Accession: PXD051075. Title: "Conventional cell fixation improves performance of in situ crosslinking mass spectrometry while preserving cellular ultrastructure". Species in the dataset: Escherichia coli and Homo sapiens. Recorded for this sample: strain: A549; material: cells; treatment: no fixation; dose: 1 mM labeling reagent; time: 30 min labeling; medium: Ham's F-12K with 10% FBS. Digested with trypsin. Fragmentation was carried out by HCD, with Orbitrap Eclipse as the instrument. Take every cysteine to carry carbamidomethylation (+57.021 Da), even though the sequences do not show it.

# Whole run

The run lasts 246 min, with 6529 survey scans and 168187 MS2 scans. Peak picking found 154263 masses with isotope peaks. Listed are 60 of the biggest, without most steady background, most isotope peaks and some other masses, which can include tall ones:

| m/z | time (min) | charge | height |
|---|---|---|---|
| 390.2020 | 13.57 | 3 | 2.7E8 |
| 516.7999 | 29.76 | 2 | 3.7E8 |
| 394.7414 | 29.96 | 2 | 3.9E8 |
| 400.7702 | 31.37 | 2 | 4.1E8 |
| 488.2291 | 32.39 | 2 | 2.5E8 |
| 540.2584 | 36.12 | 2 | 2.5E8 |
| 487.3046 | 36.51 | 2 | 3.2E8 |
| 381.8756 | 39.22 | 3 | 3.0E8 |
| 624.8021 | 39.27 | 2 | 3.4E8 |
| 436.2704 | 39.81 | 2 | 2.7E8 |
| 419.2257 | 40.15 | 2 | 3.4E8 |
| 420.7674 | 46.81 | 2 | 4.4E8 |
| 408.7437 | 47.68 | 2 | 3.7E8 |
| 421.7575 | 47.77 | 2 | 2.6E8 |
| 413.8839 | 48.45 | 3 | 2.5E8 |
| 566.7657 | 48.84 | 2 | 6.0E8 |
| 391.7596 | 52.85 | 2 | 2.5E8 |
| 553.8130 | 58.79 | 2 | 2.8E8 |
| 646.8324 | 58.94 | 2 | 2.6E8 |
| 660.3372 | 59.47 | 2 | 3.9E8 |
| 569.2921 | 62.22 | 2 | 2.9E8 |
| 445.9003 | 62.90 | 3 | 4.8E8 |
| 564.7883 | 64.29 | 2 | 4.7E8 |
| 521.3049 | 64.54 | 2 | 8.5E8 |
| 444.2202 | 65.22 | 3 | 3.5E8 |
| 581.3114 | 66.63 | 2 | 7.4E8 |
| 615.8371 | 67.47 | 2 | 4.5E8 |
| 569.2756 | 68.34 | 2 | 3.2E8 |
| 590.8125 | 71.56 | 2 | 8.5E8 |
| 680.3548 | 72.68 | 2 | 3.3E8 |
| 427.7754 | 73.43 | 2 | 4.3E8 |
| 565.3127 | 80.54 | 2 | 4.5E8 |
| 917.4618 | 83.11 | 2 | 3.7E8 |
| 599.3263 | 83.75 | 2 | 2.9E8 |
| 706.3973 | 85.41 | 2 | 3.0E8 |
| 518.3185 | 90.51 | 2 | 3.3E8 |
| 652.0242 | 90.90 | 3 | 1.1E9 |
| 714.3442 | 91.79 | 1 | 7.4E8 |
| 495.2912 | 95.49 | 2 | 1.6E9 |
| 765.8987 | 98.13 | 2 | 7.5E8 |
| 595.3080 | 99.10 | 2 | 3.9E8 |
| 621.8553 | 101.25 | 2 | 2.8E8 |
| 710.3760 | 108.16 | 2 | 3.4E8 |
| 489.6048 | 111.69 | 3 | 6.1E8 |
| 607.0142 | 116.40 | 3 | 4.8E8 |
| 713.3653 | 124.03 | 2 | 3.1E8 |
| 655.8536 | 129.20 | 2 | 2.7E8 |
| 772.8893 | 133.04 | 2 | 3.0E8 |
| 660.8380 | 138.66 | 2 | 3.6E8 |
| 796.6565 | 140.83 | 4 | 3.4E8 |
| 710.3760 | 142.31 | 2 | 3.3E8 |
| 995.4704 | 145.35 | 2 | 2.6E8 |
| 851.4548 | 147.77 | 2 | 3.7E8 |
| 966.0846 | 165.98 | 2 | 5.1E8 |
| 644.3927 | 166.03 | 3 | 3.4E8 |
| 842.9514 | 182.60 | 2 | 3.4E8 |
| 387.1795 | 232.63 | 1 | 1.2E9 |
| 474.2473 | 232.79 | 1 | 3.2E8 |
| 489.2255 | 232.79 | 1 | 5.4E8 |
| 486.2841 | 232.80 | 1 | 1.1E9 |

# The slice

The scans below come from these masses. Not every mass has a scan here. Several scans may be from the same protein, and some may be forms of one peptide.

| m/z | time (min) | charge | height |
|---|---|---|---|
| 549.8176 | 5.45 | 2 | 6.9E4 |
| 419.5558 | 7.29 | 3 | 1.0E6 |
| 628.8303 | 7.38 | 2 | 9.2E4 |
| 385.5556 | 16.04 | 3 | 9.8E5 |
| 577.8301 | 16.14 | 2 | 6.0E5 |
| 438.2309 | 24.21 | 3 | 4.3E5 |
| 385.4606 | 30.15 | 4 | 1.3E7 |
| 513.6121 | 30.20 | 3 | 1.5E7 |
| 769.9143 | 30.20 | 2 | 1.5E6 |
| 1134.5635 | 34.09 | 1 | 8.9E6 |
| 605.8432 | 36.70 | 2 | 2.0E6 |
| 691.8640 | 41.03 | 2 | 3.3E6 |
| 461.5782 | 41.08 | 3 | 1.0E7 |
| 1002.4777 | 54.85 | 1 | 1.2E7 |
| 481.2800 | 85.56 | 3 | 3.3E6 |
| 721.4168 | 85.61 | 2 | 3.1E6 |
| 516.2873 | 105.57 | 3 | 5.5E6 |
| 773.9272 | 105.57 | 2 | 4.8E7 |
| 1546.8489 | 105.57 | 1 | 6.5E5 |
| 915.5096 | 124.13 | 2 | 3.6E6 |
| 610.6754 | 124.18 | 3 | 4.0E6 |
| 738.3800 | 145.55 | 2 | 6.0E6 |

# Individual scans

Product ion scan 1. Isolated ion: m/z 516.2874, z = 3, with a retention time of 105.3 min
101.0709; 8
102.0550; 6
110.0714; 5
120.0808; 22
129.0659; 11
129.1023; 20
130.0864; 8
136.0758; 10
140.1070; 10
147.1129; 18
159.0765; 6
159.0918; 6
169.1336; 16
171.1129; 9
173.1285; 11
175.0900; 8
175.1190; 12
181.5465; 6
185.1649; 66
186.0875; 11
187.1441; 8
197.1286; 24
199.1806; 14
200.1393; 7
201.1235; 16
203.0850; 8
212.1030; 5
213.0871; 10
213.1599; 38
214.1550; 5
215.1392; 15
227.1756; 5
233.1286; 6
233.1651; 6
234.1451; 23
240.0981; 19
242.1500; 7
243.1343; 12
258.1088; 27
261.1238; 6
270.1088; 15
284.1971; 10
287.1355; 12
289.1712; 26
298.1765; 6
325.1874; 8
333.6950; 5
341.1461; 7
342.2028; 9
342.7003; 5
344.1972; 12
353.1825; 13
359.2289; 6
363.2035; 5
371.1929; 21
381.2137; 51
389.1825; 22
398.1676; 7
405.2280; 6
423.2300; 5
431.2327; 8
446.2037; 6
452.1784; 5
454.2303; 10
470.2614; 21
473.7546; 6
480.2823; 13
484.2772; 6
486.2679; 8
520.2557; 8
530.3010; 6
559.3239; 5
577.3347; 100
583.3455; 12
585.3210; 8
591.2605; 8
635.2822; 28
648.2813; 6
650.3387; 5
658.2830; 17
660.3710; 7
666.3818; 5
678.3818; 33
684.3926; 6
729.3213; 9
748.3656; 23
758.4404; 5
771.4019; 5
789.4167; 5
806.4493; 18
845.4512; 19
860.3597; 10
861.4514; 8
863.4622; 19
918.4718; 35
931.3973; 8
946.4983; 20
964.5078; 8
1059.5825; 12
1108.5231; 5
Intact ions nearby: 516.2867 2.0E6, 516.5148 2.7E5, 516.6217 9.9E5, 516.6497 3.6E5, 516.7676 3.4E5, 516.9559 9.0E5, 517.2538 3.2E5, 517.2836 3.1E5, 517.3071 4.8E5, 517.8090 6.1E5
Peptide candidates:
* VLEQLTGQTPVFSK (confidence 0.99)
Protein: Large ribosomal subunit protein uL5 (RPL11, P62913)
Identified fragments:
| m/z | ion |
|---|---|
| 101.07 | imm(Q) |
| 102.06 | imm(E) |
| 120.08 | imm(F) |
| 129.10 | y(1)-H2O |
| 130.09 | y(1)-NH3 |
| 147.11 | y(1) |
| 159.08 | TG internal |
| 169.13 | PV-CO internal |
| 185.16 | a(2) |
| 186.09 | GQ internal |
| 187.14 | LT-CO internal |
| 197.13 | PV internal |
| 213.16 | b(2) |
| 214.16 | QL-CO internal |
| 215.14 | LT internal |
| 234.15 | y(2) |
| 240.10 | EQ-H2O internal |
| 242.15 | QL internal |
| 243.13 | LE internal |
| 258.11 | EQ internal |
| 287.14 | TGQ internal |
| 289.17 | y(5)^2+ |
| 298.18 | TPV internal |
| 342.20 | b(3) |
| 344.20 | PVF internal |
| 353.18 | LEQ-H2O internal |
| 363.20 | y(3)-H2O |
| 371.19 | LEQ internal |
| 381.21 | y(3) |
| 423.23 | y(8)-H2O^2+ |
| 431.23 | PVFS internal |
| 470.26 | b(4) |
| 473.75 | y(9)-H2O^2+ |
| 480.28 | y(4) |
| 484.28 | LEQL internal |
| 530.30 | y(10)-H2O^2+ |
| 559.32 | y(5)-H2O |
| 577.33 | y(5) |
| 583.35 | b(5) |
| 660.37 | y(6)-H2O |
| 666.38 | b(6)-H2O |
| 678.38 | y(6) |
| 684.39 | b(6) |
| 789.42 | y(7)-NH3 |
| 845.45 | y(8)-H2O |
| 863.46 | y(8) |
| 946.50 | y(9)-H2O |
| 964.51 | y(9) |
| 1059.58 | y(10)-H2O |

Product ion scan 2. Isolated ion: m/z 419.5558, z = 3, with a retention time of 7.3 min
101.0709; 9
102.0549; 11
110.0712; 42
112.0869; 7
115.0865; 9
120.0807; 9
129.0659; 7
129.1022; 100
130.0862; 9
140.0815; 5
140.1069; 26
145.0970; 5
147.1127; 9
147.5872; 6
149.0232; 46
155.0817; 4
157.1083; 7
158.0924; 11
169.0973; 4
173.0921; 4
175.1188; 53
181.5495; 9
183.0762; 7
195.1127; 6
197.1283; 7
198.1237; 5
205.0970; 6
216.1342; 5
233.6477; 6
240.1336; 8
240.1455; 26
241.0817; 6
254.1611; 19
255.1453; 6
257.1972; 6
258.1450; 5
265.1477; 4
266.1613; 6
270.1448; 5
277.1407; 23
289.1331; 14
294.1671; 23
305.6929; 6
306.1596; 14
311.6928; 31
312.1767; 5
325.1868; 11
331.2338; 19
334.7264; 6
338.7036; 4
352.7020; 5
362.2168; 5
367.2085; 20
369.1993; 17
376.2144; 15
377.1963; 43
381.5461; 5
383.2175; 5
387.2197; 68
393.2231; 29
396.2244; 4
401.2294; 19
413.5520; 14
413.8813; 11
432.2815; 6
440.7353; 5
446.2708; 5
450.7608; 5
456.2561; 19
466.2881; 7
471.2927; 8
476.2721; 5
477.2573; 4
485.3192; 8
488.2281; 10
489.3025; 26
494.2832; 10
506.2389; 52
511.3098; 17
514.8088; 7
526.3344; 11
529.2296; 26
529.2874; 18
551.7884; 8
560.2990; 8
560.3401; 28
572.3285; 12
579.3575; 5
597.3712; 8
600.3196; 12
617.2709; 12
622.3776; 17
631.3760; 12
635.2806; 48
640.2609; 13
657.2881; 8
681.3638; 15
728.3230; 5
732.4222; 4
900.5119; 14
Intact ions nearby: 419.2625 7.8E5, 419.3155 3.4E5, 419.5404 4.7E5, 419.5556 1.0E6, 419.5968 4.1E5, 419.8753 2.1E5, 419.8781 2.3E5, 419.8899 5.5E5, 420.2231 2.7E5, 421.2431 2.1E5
Peptide candidates:
* HRISKEEAMR (confidence 0.99)
Protein: Large ribosomal subunit protein uL5 (RPL11, P62913)
Identified fragments:
| m/z | ion |
|---|---|
| 102.05 | imm(E) |
| 110.07 | imm(H) |
| 112.09 | imm(R-NH3) |
| 147.59 | b(2)^2+ |
| 157.11 | y(1)-H2O |
| 158.09 | y(1)-NH3 |
| 175.12 | y(1) |
| 277.14 | b(2)-NH3 |
| 289.13 | y(2)-NH3 |
| 294.17 | b(2) |
| 306.16 | y(2) |
| 311.69 | b(5)^2+ |
| 367.21 | b(6)-H2O^2+ |
| 376.21 | b(6)^2+ |
| 377.20 | y(3) |
| 413.55 | p-H2O^3+ |
| 413.88 | p-NH3^3+ |
| 440.74 | b(7)^2+ |
| 466.29 | a(4) |
| 476.27 | b(4)-H2O |
| 477.26 | b(4)-NH3 |
| 485.32 | RISK internal |
| 488.23 | y(4)-H2O |
| 494.28 | b(4) |
| 506.24 | y(4) |
| 551.79 | y(9)-NH3^2+ |
| 560.30 | y(9)^2+ |
| 617.27 | y(5)-H2O |
| 622.38 | b(5) |
| 635.28 | y(5) |
Likely co-fragmented peptide: RPFQAQCGHR (3+, m/z 419.54): b(2) 254.16, y(2) 312.18, y(3) 369.20, b(3) 401.23, y(4) 529.23, b(4) 529.29, y(5) 657.29, y(6) 728.32

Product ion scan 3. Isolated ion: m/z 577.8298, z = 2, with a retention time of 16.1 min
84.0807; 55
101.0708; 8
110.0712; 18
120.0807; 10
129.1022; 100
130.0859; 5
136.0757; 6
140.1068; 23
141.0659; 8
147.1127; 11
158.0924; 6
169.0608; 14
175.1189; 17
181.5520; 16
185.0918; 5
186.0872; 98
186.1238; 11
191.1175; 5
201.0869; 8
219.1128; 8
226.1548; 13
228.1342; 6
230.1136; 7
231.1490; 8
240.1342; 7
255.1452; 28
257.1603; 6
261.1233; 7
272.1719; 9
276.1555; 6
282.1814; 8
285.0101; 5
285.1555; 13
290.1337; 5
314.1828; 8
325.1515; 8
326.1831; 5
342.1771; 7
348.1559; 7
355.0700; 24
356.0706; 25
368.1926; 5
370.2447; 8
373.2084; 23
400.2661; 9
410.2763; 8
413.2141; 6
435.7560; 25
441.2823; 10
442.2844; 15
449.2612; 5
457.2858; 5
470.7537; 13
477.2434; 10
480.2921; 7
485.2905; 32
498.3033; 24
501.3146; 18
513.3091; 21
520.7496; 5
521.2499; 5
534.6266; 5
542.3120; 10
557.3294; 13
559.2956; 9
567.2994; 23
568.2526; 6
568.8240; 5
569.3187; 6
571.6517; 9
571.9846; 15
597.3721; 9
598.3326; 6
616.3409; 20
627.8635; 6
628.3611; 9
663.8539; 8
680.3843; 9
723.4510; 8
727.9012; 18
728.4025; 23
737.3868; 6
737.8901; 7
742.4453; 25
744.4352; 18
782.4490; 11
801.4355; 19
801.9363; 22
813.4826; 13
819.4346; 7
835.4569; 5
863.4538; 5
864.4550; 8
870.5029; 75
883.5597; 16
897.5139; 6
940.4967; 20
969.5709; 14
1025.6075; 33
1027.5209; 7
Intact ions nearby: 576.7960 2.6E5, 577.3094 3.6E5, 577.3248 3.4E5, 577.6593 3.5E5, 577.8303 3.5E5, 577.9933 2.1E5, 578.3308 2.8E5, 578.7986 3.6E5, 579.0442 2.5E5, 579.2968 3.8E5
Peptide candidates:
* ANVGAGKK(prop)PKE (confidence 0.90)
Protein: Small ribosomal subunit protein eS24 (RPS24, P62847)
Identified fragments:
| m/z | ion |
|---|---|
| 84.08 | imm(K-NH3) |
| 158.09 | a(2) |
| 169.06 | b(2)-NH3 |
| 186.09 | b(2) |
| 228.13 | VGA internal |
| 257.16 | a(3) |
| 276.16 | y(2) |
| 285.16 | b(3) |
| 314.18 | a(4) |
| 325.15 | b(4)-NH3 |
| 342.18 | b(4) |
| 370.24 | GKK(prop) internal |
| 373.21 | y(3) |
| 410.28 | KK(prop)P internal |
| 413.21 | b(5) |
| 435.76 | y(8)^2+ |
| 441.28 | AGKK(prop) internal |
| 485.29 | y(9)^2+ |
| 542.31 | y(10)^2+ |
| 557.33 | y(4) |
| 568.82 | p-H2O^2+ |
| 569.32 | p-NH3^2+ |
| 598.33 | b(7) |
| 742.45 | y(6) |
| 782.45 | b(8) |
| 813.48 | y(7) |
| 870.50 | y(8) |
| 969.57 | y(9) |

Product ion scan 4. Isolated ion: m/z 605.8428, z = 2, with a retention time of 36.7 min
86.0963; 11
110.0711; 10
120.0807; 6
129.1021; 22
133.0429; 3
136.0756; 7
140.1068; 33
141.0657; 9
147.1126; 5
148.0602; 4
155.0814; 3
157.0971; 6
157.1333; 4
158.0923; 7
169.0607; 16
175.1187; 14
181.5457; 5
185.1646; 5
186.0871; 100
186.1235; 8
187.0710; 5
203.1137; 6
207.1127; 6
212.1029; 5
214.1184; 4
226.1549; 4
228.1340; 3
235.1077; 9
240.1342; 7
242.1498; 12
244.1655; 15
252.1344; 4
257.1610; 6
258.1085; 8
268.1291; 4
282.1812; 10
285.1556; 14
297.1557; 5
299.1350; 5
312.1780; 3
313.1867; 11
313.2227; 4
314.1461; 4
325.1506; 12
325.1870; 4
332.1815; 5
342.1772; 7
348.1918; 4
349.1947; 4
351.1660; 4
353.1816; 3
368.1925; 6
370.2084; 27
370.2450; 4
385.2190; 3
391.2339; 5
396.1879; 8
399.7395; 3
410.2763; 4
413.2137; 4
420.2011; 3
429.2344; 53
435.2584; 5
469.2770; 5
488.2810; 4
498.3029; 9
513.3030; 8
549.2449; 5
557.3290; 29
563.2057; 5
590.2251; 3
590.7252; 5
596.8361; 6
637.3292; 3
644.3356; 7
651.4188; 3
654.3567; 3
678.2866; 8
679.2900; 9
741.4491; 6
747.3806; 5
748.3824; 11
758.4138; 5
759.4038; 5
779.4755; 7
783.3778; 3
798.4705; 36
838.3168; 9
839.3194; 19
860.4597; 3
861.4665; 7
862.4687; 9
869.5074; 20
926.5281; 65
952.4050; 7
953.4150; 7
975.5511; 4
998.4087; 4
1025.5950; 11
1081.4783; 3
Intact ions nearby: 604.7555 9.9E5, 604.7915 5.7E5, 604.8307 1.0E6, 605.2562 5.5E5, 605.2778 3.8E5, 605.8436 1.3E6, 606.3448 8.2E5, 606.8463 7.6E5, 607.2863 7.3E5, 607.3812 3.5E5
Relative to scan 3, this peptide measures about 56.03 Da heavier. The peaks in common include scan 3's b(2), b(3), b(4), b(5) and y(4). Moved by the same mass: scan 3's b(7) to 654.36, y(2) to 332.18, y(3) to 429.23, y(6) to 798.47, y(7) to 869.51.
Peptide candidates:
* ANVGAGK(prop)KPK(prop)E (confidence 0.90)
Protein: Small ribosomal subunit protein eS24 (RPS24, P62847)
Identified fragments:
| m/z | ion |
|---|---|
| 129.10 | VG-CO internal |
| 148.06 | y(1) |
| 157.10 | VG internal |
| 158.09 | a(2) |
| 169.06 | b(2)-NH3 |
| 186.09 | b(2) |
| 186.12 | NV-CO internal |
| 214.12 | NV internal |
| 226.15 | KP internal |
| 228.13 | VGA internal |
| 242.15 | GK(prop) internal |
| 257.16 | a(3) |
| 268.13 | b(3)-NH3 |
| 282.18 | PK(prop) internal |
| 285.16 | b(3) |
| 313.19 | AGK(prop) internal |
| 313.22 | K(prop)K internal |
| 325.15 | b(4)-NH3 |
| 332.18 | y(2) |
| 342.18 | b(4) |
| 370.21 | GAGK(prop) internal |
| 370.25 | GK(prop)K internal |
| 385.22 | a(5) |
| 396.19 | b(5)-NH3 |
| 399.74 | y(6)^2+ |
| 410.28 | K(prop)KP internal |
| 413.21 | b(5) |
| 429.23 | y(3) |
| 435.26 | y(7)^2+ |
| 513.30 | y(9)^2+ |
| 557.33 | y(4) |
| 596.84 | p-H2O^2+ |
| 637.33 | b(7)-NH3 |
| 654.36 | b(7) |
| 741.45 | y(5) |
| 798.47 | y(6) |
| 869.51 | y(7) |
| 926.53 | y(8) |
| 1025.60 | y(9) |

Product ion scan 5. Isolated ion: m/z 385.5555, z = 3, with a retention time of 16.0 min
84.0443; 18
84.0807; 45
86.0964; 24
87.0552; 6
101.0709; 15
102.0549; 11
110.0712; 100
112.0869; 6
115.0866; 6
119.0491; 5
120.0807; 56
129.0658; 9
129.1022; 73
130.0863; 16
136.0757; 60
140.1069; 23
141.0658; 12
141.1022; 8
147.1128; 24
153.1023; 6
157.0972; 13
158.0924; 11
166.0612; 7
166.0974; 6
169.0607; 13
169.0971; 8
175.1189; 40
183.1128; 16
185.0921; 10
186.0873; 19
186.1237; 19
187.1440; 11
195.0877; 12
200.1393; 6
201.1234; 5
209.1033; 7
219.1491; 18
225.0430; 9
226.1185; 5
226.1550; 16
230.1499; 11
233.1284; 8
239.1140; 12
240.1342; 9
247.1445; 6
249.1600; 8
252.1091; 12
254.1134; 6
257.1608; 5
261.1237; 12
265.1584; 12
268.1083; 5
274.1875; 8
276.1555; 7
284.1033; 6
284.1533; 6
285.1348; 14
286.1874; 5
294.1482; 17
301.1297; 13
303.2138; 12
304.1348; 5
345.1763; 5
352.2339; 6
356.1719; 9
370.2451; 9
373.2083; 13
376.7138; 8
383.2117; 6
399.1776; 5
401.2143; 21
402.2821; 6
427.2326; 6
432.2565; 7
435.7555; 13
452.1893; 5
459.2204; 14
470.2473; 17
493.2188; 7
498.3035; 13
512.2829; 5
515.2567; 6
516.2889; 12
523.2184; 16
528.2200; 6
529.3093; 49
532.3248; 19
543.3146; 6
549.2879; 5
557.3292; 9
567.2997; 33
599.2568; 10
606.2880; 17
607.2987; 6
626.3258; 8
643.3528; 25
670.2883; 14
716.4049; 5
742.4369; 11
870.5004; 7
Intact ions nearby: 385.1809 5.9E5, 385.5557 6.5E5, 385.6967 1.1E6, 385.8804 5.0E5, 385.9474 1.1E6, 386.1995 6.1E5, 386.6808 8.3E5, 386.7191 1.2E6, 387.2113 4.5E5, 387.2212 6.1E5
Peptide candidates:
* ANVGAGKK(prop)PKE (confidence 0.35)
Protein: Small ribosomal subunit protein eS24 (RPS24, P62847), if the peptide is right
Identified fragments:
| m/z | ion |
|---|---|
| 84.04 | imm(E-H2O) |
| 84.08 | imm(K-NH3) |
| 87.06 | imm(N) |
| 102.05 | imm(E) |
| 158.09 | a(2) |
| 169.06 | b(2)-NH3 |
| 186.09 | b(2) |
| 257.16 | a(3) |
| 276.16 | y(2) |
| 373.21 | y(3) |
| 383.21 | b(8)-NH3^2+ |
| 435.76 | y(8)^2+ |
| 557.33 | y(4) |
| 870.50 | y(8) |

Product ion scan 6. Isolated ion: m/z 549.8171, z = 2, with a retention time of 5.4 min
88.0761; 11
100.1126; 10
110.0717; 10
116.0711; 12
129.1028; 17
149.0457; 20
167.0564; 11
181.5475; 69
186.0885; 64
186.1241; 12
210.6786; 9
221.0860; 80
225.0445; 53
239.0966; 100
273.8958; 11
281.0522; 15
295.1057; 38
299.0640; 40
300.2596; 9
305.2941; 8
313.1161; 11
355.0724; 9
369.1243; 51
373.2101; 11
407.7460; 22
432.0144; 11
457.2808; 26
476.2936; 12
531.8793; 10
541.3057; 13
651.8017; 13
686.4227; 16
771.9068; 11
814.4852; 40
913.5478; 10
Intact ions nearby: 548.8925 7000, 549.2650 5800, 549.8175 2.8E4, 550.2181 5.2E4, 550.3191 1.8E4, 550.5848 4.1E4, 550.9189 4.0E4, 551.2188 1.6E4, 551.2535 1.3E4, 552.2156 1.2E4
Against scan 3, this peptide measures about 56.03 Da lighter. The peaks in common include scan 3's b(2) and y(3). Shifted by that mass, divided by the ion's charge: scan 3's y(6) to 686.42, y(8) to 814.49, y(8)^2+ to 407.75, y(9) to 913.55, y(9)^2+ to 457.28.
Peptide candidates:
* ANVGAGKKPKE (confidence 0.99)
Protein: Small ribosomal subunit protein eS24 (RPS24, P62847)
Identified fragments:
| m/z | ion |
|---|---|
| 186.09 | b(2) |
| 373.21 | y(3) |
| 407.75 | y(8)^2+ |
| 457.28 | y(9)^2+ |
| 476.29 | b(10)^2+ |
| 541.31 | p-NH3^2+ |
| 686.42 | y(6) |
| 814.49 | y(8) |
| 913.55 | y(9) |

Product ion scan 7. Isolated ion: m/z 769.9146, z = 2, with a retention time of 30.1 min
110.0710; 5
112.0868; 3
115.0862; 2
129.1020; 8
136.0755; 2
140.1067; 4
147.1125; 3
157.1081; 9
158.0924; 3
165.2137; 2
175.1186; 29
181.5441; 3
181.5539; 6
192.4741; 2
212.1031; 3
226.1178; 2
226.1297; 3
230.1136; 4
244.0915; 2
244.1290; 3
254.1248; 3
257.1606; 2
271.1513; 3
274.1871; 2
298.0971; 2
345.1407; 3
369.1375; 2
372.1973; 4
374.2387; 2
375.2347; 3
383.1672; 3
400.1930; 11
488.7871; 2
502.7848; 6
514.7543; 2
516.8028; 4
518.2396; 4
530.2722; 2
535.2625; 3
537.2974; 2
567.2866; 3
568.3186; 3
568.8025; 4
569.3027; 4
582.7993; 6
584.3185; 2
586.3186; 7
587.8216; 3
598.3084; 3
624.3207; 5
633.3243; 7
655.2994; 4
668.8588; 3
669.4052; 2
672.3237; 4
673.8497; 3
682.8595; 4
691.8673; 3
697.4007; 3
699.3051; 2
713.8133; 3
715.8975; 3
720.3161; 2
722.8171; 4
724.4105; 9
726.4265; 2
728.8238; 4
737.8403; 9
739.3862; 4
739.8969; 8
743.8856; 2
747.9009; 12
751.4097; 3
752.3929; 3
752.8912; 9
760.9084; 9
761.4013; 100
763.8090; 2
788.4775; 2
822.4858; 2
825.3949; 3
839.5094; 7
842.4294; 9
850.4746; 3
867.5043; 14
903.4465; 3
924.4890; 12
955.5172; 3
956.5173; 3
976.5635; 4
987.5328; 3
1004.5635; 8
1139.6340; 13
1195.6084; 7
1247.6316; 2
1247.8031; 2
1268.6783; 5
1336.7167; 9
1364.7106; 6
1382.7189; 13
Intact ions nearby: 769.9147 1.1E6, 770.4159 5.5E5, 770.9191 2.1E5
Peptide candidates:
* RNEK(prop)IAVHCTVR (confidence 0.90)
Protein: Large ribosomal subunit protein uL5 (RPL11, P62913)
Identified fragments:
| m/z | ion |
|---|---|
| 110.07 | imm(H) |
| 112.09 | imm(R-NH3) |
| 157.11 | y(1)-H2O |
| 158.09 | y(1)-NH3 |
| 175.12 | y(1) |
| 244.09 | NE internal |
| 254.12 | b(2)-NH3 |
| 257.16 | y(2)-NH3 |
| 271.15 | b(2) |
| 274.19 | y(2) |
| 298.10 | HC internal |
| 372.20 | a(3) |
| 375.23 | y(3) |
| 383.17 | b(3)-NH3 |
| 400.19 | b(3) |
| 502.78 | b(8)^2+ |
| 518.24 | y(4)-NH3 |
| 535.26 | y(4) |
| 567.29 | b(4)-NH3 |
| 582.80 | b(9)^2+ |
| 584.32 | b(4) |
| 624.32 | b(10)-H2O^2+ |
| 633.32 | b(10)^2+ |
| 655.30 | y(5)-NH3 |
| 669.41 | a(5) |
| 672.32 | y(5) |
| 673.85 | b(11)-H2O^2+ |
| 682.86 | b(11)^2+ |
| 691.87 | y(11)^2+ |
| 697.40 | b(5) |
| 751.41 | b(6)-NH3 |
| 760.91 | p-H2O^2+ |
| 761.40 | p-NH3^2+ |
| 839.51 | a(7) |
| 842.43 | y(7) |
| 850.47 | b(7)-NH3 |
| 867.50 | b(7) |
| 955.52 | y(8) |
| 956.52 | y(8) iso1 |
| 976.56 | a(8) |
| 987.53 | b(8)-NH3 |
| 1004.56 | b(8) |
| 1139.63 | y(9) |
| 1247.63 | b(10)-H2O |
| 1268.68 | y(10) |
| 1336.72 | a(11) |
| 1364.71 | b(11) |
| 1382.72 | y(11) |

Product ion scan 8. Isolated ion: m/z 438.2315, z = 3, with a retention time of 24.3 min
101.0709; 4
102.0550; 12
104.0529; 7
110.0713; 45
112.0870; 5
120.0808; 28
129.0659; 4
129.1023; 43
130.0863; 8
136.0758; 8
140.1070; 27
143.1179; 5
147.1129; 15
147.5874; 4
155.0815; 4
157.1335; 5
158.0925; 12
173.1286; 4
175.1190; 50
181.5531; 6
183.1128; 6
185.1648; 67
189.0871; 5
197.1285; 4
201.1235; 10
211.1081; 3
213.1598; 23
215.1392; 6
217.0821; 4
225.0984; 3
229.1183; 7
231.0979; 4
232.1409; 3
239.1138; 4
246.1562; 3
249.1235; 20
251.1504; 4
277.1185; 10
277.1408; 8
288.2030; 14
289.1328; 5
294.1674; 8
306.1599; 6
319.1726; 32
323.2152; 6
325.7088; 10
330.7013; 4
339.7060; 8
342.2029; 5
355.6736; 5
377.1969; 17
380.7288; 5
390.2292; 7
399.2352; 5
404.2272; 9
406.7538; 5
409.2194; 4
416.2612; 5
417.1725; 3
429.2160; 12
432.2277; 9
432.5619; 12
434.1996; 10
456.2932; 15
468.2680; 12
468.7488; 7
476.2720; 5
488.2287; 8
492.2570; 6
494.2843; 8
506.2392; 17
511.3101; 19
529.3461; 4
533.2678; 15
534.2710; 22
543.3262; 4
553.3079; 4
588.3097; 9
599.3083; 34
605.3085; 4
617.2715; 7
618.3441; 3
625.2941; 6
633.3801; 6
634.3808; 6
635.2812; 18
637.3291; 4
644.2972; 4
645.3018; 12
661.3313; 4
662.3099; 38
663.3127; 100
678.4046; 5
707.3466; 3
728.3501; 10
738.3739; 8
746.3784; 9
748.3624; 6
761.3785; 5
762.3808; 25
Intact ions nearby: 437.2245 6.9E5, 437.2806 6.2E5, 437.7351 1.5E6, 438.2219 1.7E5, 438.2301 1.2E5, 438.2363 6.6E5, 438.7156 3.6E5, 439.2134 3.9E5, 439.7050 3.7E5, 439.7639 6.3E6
Relative to scan 2, the neutral mass is about 56.03 Da heavier. The peaks in common include that scan's b(2), b(2)^2+, b(4), y(1), y(2), y(3), y(4) and y(5). Shifted by that mass, divided by the ion's charge: that scan's b(5) to 678.40, b(5)^2+ to 339.71, b(6)^2+ to 404.23, b(7)^2+ to 468.75, y(9)^2+ to 588.31.
Peptide candidates:
* HRISK(prop)EEAMR (confidence 0.90)
Protein: Large ribosomal subunit protein uL5 (RPL11, P62913)
Identified fragments:
| m/z | ion |
|---|---|
| 102.06 | imm(E) |
| 104.05 | imm(M) |
| 110.07 | imm(H) |
| 112.09 | imm(R-NH3) |
| 147.59 | b(2)^2+ |
| 158.09 | y(1)-NH3 |
| 175.12 | y(1) |
| 277.14 | b(2)-NH3 |
| 289.13 | y(2)-NH3 |
| 294.17 | b(2) |
| 306.16 | y(2) |
| 330.70 | b(5)-H2O^2+ |
| 339.71 | b(5)^2+ |
| 377.20 | y(3) |
| 390.23 | b(3)-NH3 |
| 404.23 | b(6)^2+ |
| 432.23 | p-H2O^3+ |
| 432.56 | p-H2O^3+ iso1 |
| 468.75 | b(7)^2+ |
| 476.27 | b(4)-H2O |
| 488.23 | y(4)-H2O |
| 494.28 | b(4) |
| 506.24 | y(4) |
| 588.31 | y(9)^2+ |
| 617.27 | y(5)-H2O |
| 635.28 | y(5) |
| 678.40 | b(5) |

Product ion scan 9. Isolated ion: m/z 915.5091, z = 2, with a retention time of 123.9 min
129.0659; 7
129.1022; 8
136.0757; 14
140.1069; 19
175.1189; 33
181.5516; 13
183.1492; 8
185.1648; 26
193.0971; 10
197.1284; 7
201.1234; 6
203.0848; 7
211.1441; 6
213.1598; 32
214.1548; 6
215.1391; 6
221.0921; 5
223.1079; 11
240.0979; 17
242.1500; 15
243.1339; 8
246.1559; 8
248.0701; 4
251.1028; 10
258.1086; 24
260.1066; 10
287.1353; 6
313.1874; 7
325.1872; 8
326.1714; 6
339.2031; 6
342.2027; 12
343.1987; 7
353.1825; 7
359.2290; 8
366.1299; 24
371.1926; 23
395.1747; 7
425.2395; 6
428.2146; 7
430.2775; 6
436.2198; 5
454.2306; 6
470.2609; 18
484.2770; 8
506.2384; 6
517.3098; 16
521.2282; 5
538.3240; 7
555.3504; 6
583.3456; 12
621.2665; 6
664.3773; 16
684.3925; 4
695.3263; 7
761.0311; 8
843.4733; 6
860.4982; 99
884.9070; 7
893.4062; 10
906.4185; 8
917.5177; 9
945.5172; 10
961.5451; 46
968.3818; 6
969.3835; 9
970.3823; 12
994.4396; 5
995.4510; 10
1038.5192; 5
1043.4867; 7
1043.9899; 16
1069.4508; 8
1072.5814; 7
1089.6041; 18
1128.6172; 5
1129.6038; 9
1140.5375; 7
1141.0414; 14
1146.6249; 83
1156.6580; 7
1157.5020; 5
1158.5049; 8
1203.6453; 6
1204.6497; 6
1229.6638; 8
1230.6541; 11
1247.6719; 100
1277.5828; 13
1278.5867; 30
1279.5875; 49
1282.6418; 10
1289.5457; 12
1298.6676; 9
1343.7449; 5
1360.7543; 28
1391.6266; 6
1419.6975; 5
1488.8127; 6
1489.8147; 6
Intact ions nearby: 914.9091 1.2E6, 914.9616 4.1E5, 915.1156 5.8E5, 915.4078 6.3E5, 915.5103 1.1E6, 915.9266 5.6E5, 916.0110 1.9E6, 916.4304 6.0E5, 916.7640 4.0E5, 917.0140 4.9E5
Against scan 1, the neutral mass is about 283.16 Da heavier. The peaks in common include scan 1's b(2), b(3), b(4), b(5) and b(6). Shifted by that mass: that scan's y(1) to 430.28 (y(3) here), y(2) to 517.31 (y(4) here), y(3) to 664.38 (y(5) here), y(5) to 860.50 (y(7) here), y(6) to 961.55 (y(8) here).
Peptide candidates:
* VLEQLTGQTPVFSK(prop)AR (confidence 0.90)
Protein: Large ribosomal subunit protein uL5 (RPL11, P62913)
Identified fragments:
| m/z | ion |
|---|---|
| 175.12 | y(1) |
| 185.16 | a(2) |
| 197.13 | PV internal |
| 213.16 | b(2) |
| 214.15 | QL-CO internal |
| 215.14 | LT internal |
| 240.10 | EQ-H2O internal |
| 242.15 | QL internal |
| 243.13 | LE internal |
| 246.16 | y(2) |
| 258.11 | EQ internal |
| 287.14 | TGQ internal |
| 325.19 | QLT-H2O internal |
| 342.20 | b(3) |
| 343.20 | QLT internal |
| 353.18 | LEQ-H2O internal |
| 371.19 | LEQ internal |
| 430.28 | y(3) |
| 470.26 | b(4) |
| 484.28 | LEQL internal |
| 517.31 | y(4) |
| 555.35 | a(5) |
| 583.35 | b(5) |
| 664.38 | y(5) |
| 684.39 | b(6) |
| 843.47 | y(7)-NH3 |
| 860.50 | y(7) |
| 961.55 | y(8) |
| 1072.58 | y(9)-NH3 |
| 1089.60 | y(9) |
| 1128.62 | y(10)-H2O |
| 1129.60 | y(10)-NH3 |
| 1146.62 | y(10) |
| 1229.66 | y(11)-H2O |
| 1230.65 | y(11)-NH3 |
| 1247.67 | y(11) |
| 1360.75 | y(12) |
| 1488.81 | y(13) |
| 1489.81 | y(13) iso1 |

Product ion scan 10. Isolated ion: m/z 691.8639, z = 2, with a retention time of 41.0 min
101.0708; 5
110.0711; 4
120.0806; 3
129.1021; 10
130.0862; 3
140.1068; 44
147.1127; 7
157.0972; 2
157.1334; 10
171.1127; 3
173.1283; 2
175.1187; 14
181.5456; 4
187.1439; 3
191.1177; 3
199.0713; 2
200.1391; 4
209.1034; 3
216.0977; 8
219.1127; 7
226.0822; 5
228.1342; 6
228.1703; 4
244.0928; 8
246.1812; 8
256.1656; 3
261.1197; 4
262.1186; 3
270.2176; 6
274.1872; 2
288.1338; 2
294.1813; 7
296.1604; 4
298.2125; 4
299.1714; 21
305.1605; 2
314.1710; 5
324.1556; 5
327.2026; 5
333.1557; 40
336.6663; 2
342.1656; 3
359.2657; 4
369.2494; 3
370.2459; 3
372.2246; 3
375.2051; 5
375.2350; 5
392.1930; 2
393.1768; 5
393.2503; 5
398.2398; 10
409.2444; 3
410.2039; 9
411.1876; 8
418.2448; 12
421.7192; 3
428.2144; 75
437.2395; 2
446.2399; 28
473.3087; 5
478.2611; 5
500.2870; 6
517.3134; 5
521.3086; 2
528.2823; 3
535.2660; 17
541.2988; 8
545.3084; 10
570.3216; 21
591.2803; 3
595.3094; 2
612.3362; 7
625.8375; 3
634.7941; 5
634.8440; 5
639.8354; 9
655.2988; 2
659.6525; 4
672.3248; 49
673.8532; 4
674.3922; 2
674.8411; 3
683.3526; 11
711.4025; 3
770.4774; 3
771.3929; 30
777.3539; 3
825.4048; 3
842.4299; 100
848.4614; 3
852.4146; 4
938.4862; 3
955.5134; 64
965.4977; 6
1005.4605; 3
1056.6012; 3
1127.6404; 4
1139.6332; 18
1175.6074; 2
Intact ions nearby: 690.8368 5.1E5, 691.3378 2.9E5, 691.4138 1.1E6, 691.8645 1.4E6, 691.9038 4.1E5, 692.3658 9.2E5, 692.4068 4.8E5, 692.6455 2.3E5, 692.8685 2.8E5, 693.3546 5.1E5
Relative to scan 7, this peptide measures about 156.10 Da lighter. Recurring here: scan 7's y(1), y(2), y(3), y(4), y(5), y(7), y(8) and y(9). Moved by the same mass: scan 7's b(3) to 244.09 (b(2) here), b(4) to 428.21 (b(3) here), b(5) to 541.30 (b(4) here), b(7) to 711.40 (b(6) here), b(8) to 848.46 (b(7) here).
Peptide candidates:
* NEK(prop)IAVHCTVR (confidence 0.90)
Protein: Large ribosomal subunit protein uL5 (RPL11, P62913)
Identified fragments:
| m/z | ion |
|---|---|
| 110.07 | imm(H) |
| 171.11 | AV internal |
| 175.12 | y(1) |
| 216.10 | a(2) |
| 226.08 | b(2)-H2O |
| 244.09 | b(2) |
| 270.22 | K(prop)I-CO internal |
| 274.19 | y(2) |
| 296.16 | EK(prop)-H2O internal |
| 298.21 | K(prop)I internal |
| 314.17 | EK(prop) internal |
| 336.67 | y(5)^2+ |
| 369.25 | K(prop)IA internal |
| 375.24 | y(3) |
| 410.20 | b(3)-H2O |
| 411.19 | b(3)-NH3 |
| 421.72 | y(7)^2+ |
| 428.21 | b(3) |
| 478.26 | y(8)^2+ |
| 535.27 | y(4) |
| 541.30 | b(4) |
| 570.32 | y(9)^2+ |
| 595.31 | b(5)-NH3 |
| 612.34 | b(5) |
| 625.84 | y(10)-H2O^2+ |
| 634.84 | y(10)^2+ |
| 655.30 | y(5)-NH3 |
| 672.32 | y(5) |
| 683.35 | p-NH3^2+ |
| 711.40 | b(6) |
| 771.39 | y(6) |
| 825.40 | y(7)-NH3 |
| 842.43 | y(7) |
| 848.46 | b(7) |
| 938.49 | y(8)-NH3 |
| 955.51 | y(8) |
| 1139.63 | y(9) |

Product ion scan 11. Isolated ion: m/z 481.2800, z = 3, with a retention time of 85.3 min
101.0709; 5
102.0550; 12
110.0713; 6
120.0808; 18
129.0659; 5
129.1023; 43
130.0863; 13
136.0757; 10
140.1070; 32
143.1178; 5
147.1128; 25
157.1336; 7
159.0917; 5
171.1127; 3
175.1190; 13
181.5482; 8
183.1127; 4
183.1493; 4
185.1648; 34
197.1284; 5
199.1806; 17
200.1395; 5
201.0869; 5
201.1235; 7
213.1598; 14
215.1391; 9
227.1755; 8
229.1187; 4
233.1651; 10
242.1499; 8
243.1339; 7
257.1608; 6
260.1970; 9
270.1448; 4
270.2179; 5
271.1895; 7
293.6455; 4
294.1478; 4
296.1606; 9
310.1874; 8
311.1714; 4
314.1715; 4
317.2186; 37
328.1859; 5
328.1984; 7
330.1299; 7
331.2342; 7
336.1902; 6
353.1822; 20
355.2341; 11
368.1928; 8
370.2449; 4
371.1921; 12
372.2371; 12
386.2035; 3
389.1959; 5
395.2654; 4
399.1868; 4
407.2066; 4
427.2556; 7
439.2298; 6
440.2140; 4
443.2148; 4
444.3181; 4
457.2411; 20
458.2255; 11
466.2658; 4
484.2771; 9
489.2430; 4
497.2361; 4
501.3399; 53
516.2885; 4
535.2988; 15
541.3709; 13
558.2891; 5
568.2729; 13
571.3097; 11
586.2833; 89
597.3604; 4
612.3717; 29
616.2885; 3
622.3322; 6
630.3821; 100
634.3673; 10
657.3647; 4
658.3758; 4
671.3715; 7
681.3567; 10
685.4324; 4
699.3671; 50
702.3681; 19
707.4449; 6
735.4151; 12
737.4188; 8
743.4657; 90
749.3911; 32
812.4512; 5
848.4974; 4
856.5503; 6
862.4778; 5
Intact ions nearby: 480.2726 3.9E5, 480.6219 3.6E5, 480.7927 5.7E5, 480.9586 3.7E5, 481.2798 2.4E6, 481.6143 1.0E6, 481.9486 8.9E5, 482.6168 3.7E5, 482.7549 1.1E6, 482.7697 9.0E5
Peptide candidates:
* GAKAEEILEK(prop)GLK (confidence 0.90)
Protein: Large ribosomal subunit protein uL5 (RPL11, P62913)
Identified fragments:
| m/z | ion |
|---|---|
| 101.07 | a(2) |
| 102.06 | imm(E) |
| 120.08 | b(3)-H2O^2+ |
| 129.07 | b(2) |
| 129.10 | y(1)-H2O |
| 130.09 | y(1)-NH3 |
| 143.12 | GL-CO internal |
| 147.11 | y(1) |
| 171.11 | GL internal |
| 199.18 | IL-CO internal |
| 200.14 | AK internal |
| 201.09 | AE internal |
| 215.14 | EI-CO internal |
| 227.18 | IL internal |
| 242.15 | K(prop)G internal |
| 243.13 | EI internal |
| 257.16 | b(3) |
| 260.20 | y(2) |
| 293.65 | b(6)^2+ |
| 296.16 | EK(prop)-H2O internal |
| 310.19 | b(4)-H2O |
| 311.17 | b(4)-NH3 |
| 314.17 | EK(prop) internal |
| 317.22 | y(3) |
| 328.20 | b(4) |
| 330.13 | AEE internal |
| 353.18 | EK(prop)G-H2O internal |
| 355.23 | K(prop)GL internal |
| 371.19 | EK(prop)G internal |
| 372.24 | y(6)^2+ |
| 427.26 | LEK(prop) internal |
| 439.23 | b(5)-H2O |
| 440.21 | b(5)-NH3 |
| 443.21 | AEEI internal |
| 457.24 | b(5) |
| 458.23 | KAEE internal |
| 484.28 | LEK(prop)G internal |
| 501.34 | y(4) |
| 558.29 | a(6) |
| 568.27 | b(6)-H2O |
| 586.28 | b(6) |
| 612.37 | y(5)-H2O |
| 630.38 | y(5) |
| 671.37 | a(7) |
| 681.36 | b(7)-H2O |
| 699.37 | b(7) |
| 743.47 | y(6) |
| 812.45 | b(8) |
| 856.55 | y(7) |

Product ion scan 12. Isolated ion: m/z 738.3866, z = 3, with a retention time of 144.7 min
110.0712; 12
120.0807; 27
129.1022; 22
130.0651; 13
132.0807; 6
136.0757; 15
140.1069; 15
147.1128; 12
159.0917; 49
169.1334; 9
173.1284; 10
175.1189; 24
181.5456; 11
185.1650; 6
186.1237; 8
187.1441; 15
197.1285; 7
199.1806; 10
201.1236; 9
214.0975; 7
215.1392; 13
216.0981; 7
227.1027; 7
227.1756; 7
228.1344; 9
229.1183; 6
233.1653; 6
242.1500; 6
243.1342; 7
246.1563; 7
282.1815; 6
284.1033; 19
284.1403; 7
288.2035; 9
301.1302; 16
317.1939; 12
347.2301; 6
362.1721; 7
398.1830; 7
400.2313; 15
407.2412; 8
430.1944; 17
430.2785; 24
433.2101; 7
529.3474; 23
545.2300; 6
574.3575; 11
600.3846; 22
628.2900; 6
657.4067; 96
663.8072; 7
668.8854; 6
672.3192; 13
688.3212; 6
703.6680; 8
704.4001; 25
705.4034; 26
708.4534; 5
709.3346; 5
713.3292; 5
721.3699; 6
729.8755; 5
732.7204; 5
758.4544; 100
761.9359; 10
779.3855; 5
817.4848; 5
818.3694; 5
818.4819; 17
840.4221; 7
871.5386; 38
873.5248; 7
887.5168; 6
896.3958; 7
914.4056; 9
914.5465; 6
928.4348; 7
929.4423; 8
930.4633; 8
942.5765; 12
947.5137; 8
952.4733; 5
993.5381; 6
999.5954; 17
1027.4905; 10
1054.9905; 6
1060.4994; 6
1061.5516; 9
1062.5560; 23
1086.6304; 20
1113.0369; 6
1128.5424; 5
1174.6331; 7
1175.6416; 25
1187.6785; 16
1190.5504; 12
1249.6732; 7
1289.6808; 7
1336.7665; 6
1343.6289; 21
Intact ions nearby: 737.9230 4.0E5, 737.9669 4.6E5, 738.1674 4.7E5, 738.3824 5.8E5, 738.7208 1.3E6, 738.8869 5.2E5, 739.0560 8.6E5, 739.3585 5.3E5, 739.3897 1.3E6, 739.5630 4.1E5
Peptide candidates:
* K(prop)EDPWNSITSGALTGAVLAAR (confidence 0.85)
Protein: Mitochondrial import inner membrane translocase subunit Tim17-B (TIMM17B, O60830)
Identified fragments:
| m/z | ion |
|---|---|
| 159.09 | imm(W) |
| 175.12 | y(1) |
| 216.10 | SGA internal |
| 228.13 | GAV internal |
| 242.15 | GAL internal |
| 246.16 | y(2) |
| 317.19 | y(3) |
| 398.18 | PWN internal |
| 430.28 | y(4) |
| 529.35 | y(5) |
| 600.38 | y(6) |
| 657.41 | y(7) |
| 732.72 | p-NH3^3+ |
| 758.45 | y(8) |
| 871.54 | y(9) |
| 942.58 | y(10) |
| 999.60 | y(11) |
| 1086.63 | y(12) |
| 1187.68 | y(13) |

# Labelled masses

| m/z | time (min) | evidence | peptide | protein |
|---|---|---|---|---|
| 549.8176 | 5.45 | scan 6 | ANVGAGKKPKE | RPS24 |
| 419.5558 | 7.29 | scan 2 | HRISKEEAMR | RPL11 |
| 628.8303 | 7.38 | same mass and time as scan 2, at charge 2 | HRISKEEAMR | RPL11 |
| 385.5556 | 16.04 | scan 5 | ANVGAGKK(prop)PKE (only a guess) | RPS24, if the peptide is right |
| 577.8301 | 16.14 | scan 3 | ANVGAGKK(prop)PKE | RPS24 |
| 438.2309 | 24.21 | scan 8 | HRISK(prop)EEAMR | RPL11 |
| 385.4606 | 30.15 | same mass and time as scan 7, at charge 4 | RNEK(prop)IAVHCTVR | RPL11 |
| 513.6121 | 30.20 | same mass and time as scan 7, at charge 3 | RNEK(prop)IAVHCTVR | RPL11 |
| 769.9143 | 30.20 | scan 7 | RNEK(prop)IAVHCTVR | RPL11 |
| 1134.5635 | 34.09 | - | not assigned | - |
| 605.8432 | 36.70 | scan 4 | ANVGAGK(prop)KPK(prop)E | RPS24 |
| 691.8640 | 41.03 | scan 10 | NEK(prop)IAVHCTVR | RPL11 |
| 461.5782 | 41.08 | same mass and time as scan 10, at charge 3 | NEK(prop)IAVHCTVR | RPL11 |
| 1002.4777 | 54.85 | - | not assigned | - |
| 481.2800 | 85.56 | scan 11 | GAKAEEILEK(prop)GLK | RPL11 |
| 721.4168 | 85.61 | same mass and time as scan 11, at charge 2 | GAKAEEILEK(prop)GLK | RPL11 |
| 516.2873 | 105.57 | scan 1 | VLEQLTGQTPVFSK | RPL11 |
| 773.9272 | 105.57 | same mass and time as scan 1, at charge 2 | VLEQLTGQTPVFSK | RPL11 |
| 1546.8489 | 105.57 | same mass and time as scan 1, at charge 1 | VLEQLTGQTPVFSK | RPL11 |
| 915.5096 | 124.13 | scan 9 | VLEQLTGQTPVFSK(prop)AR | RPL11 |
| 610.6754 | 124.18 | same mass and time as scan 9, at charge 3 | VLEQLTGQTPVFSK(prop)AR | RPL11 |
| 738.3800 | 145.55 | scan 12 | K(prop)EDPWNSITSGALTGAVLAAR | TIMM17B |

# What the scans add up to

- Scans 1, 2, 7, 8, 9, 10 and 11: 6 peptides of Large ribosomal subunit protein uL5 (RPL11, P62913). These scans cover residues 39-54, 64-88 and 155-164 of its 178 residues.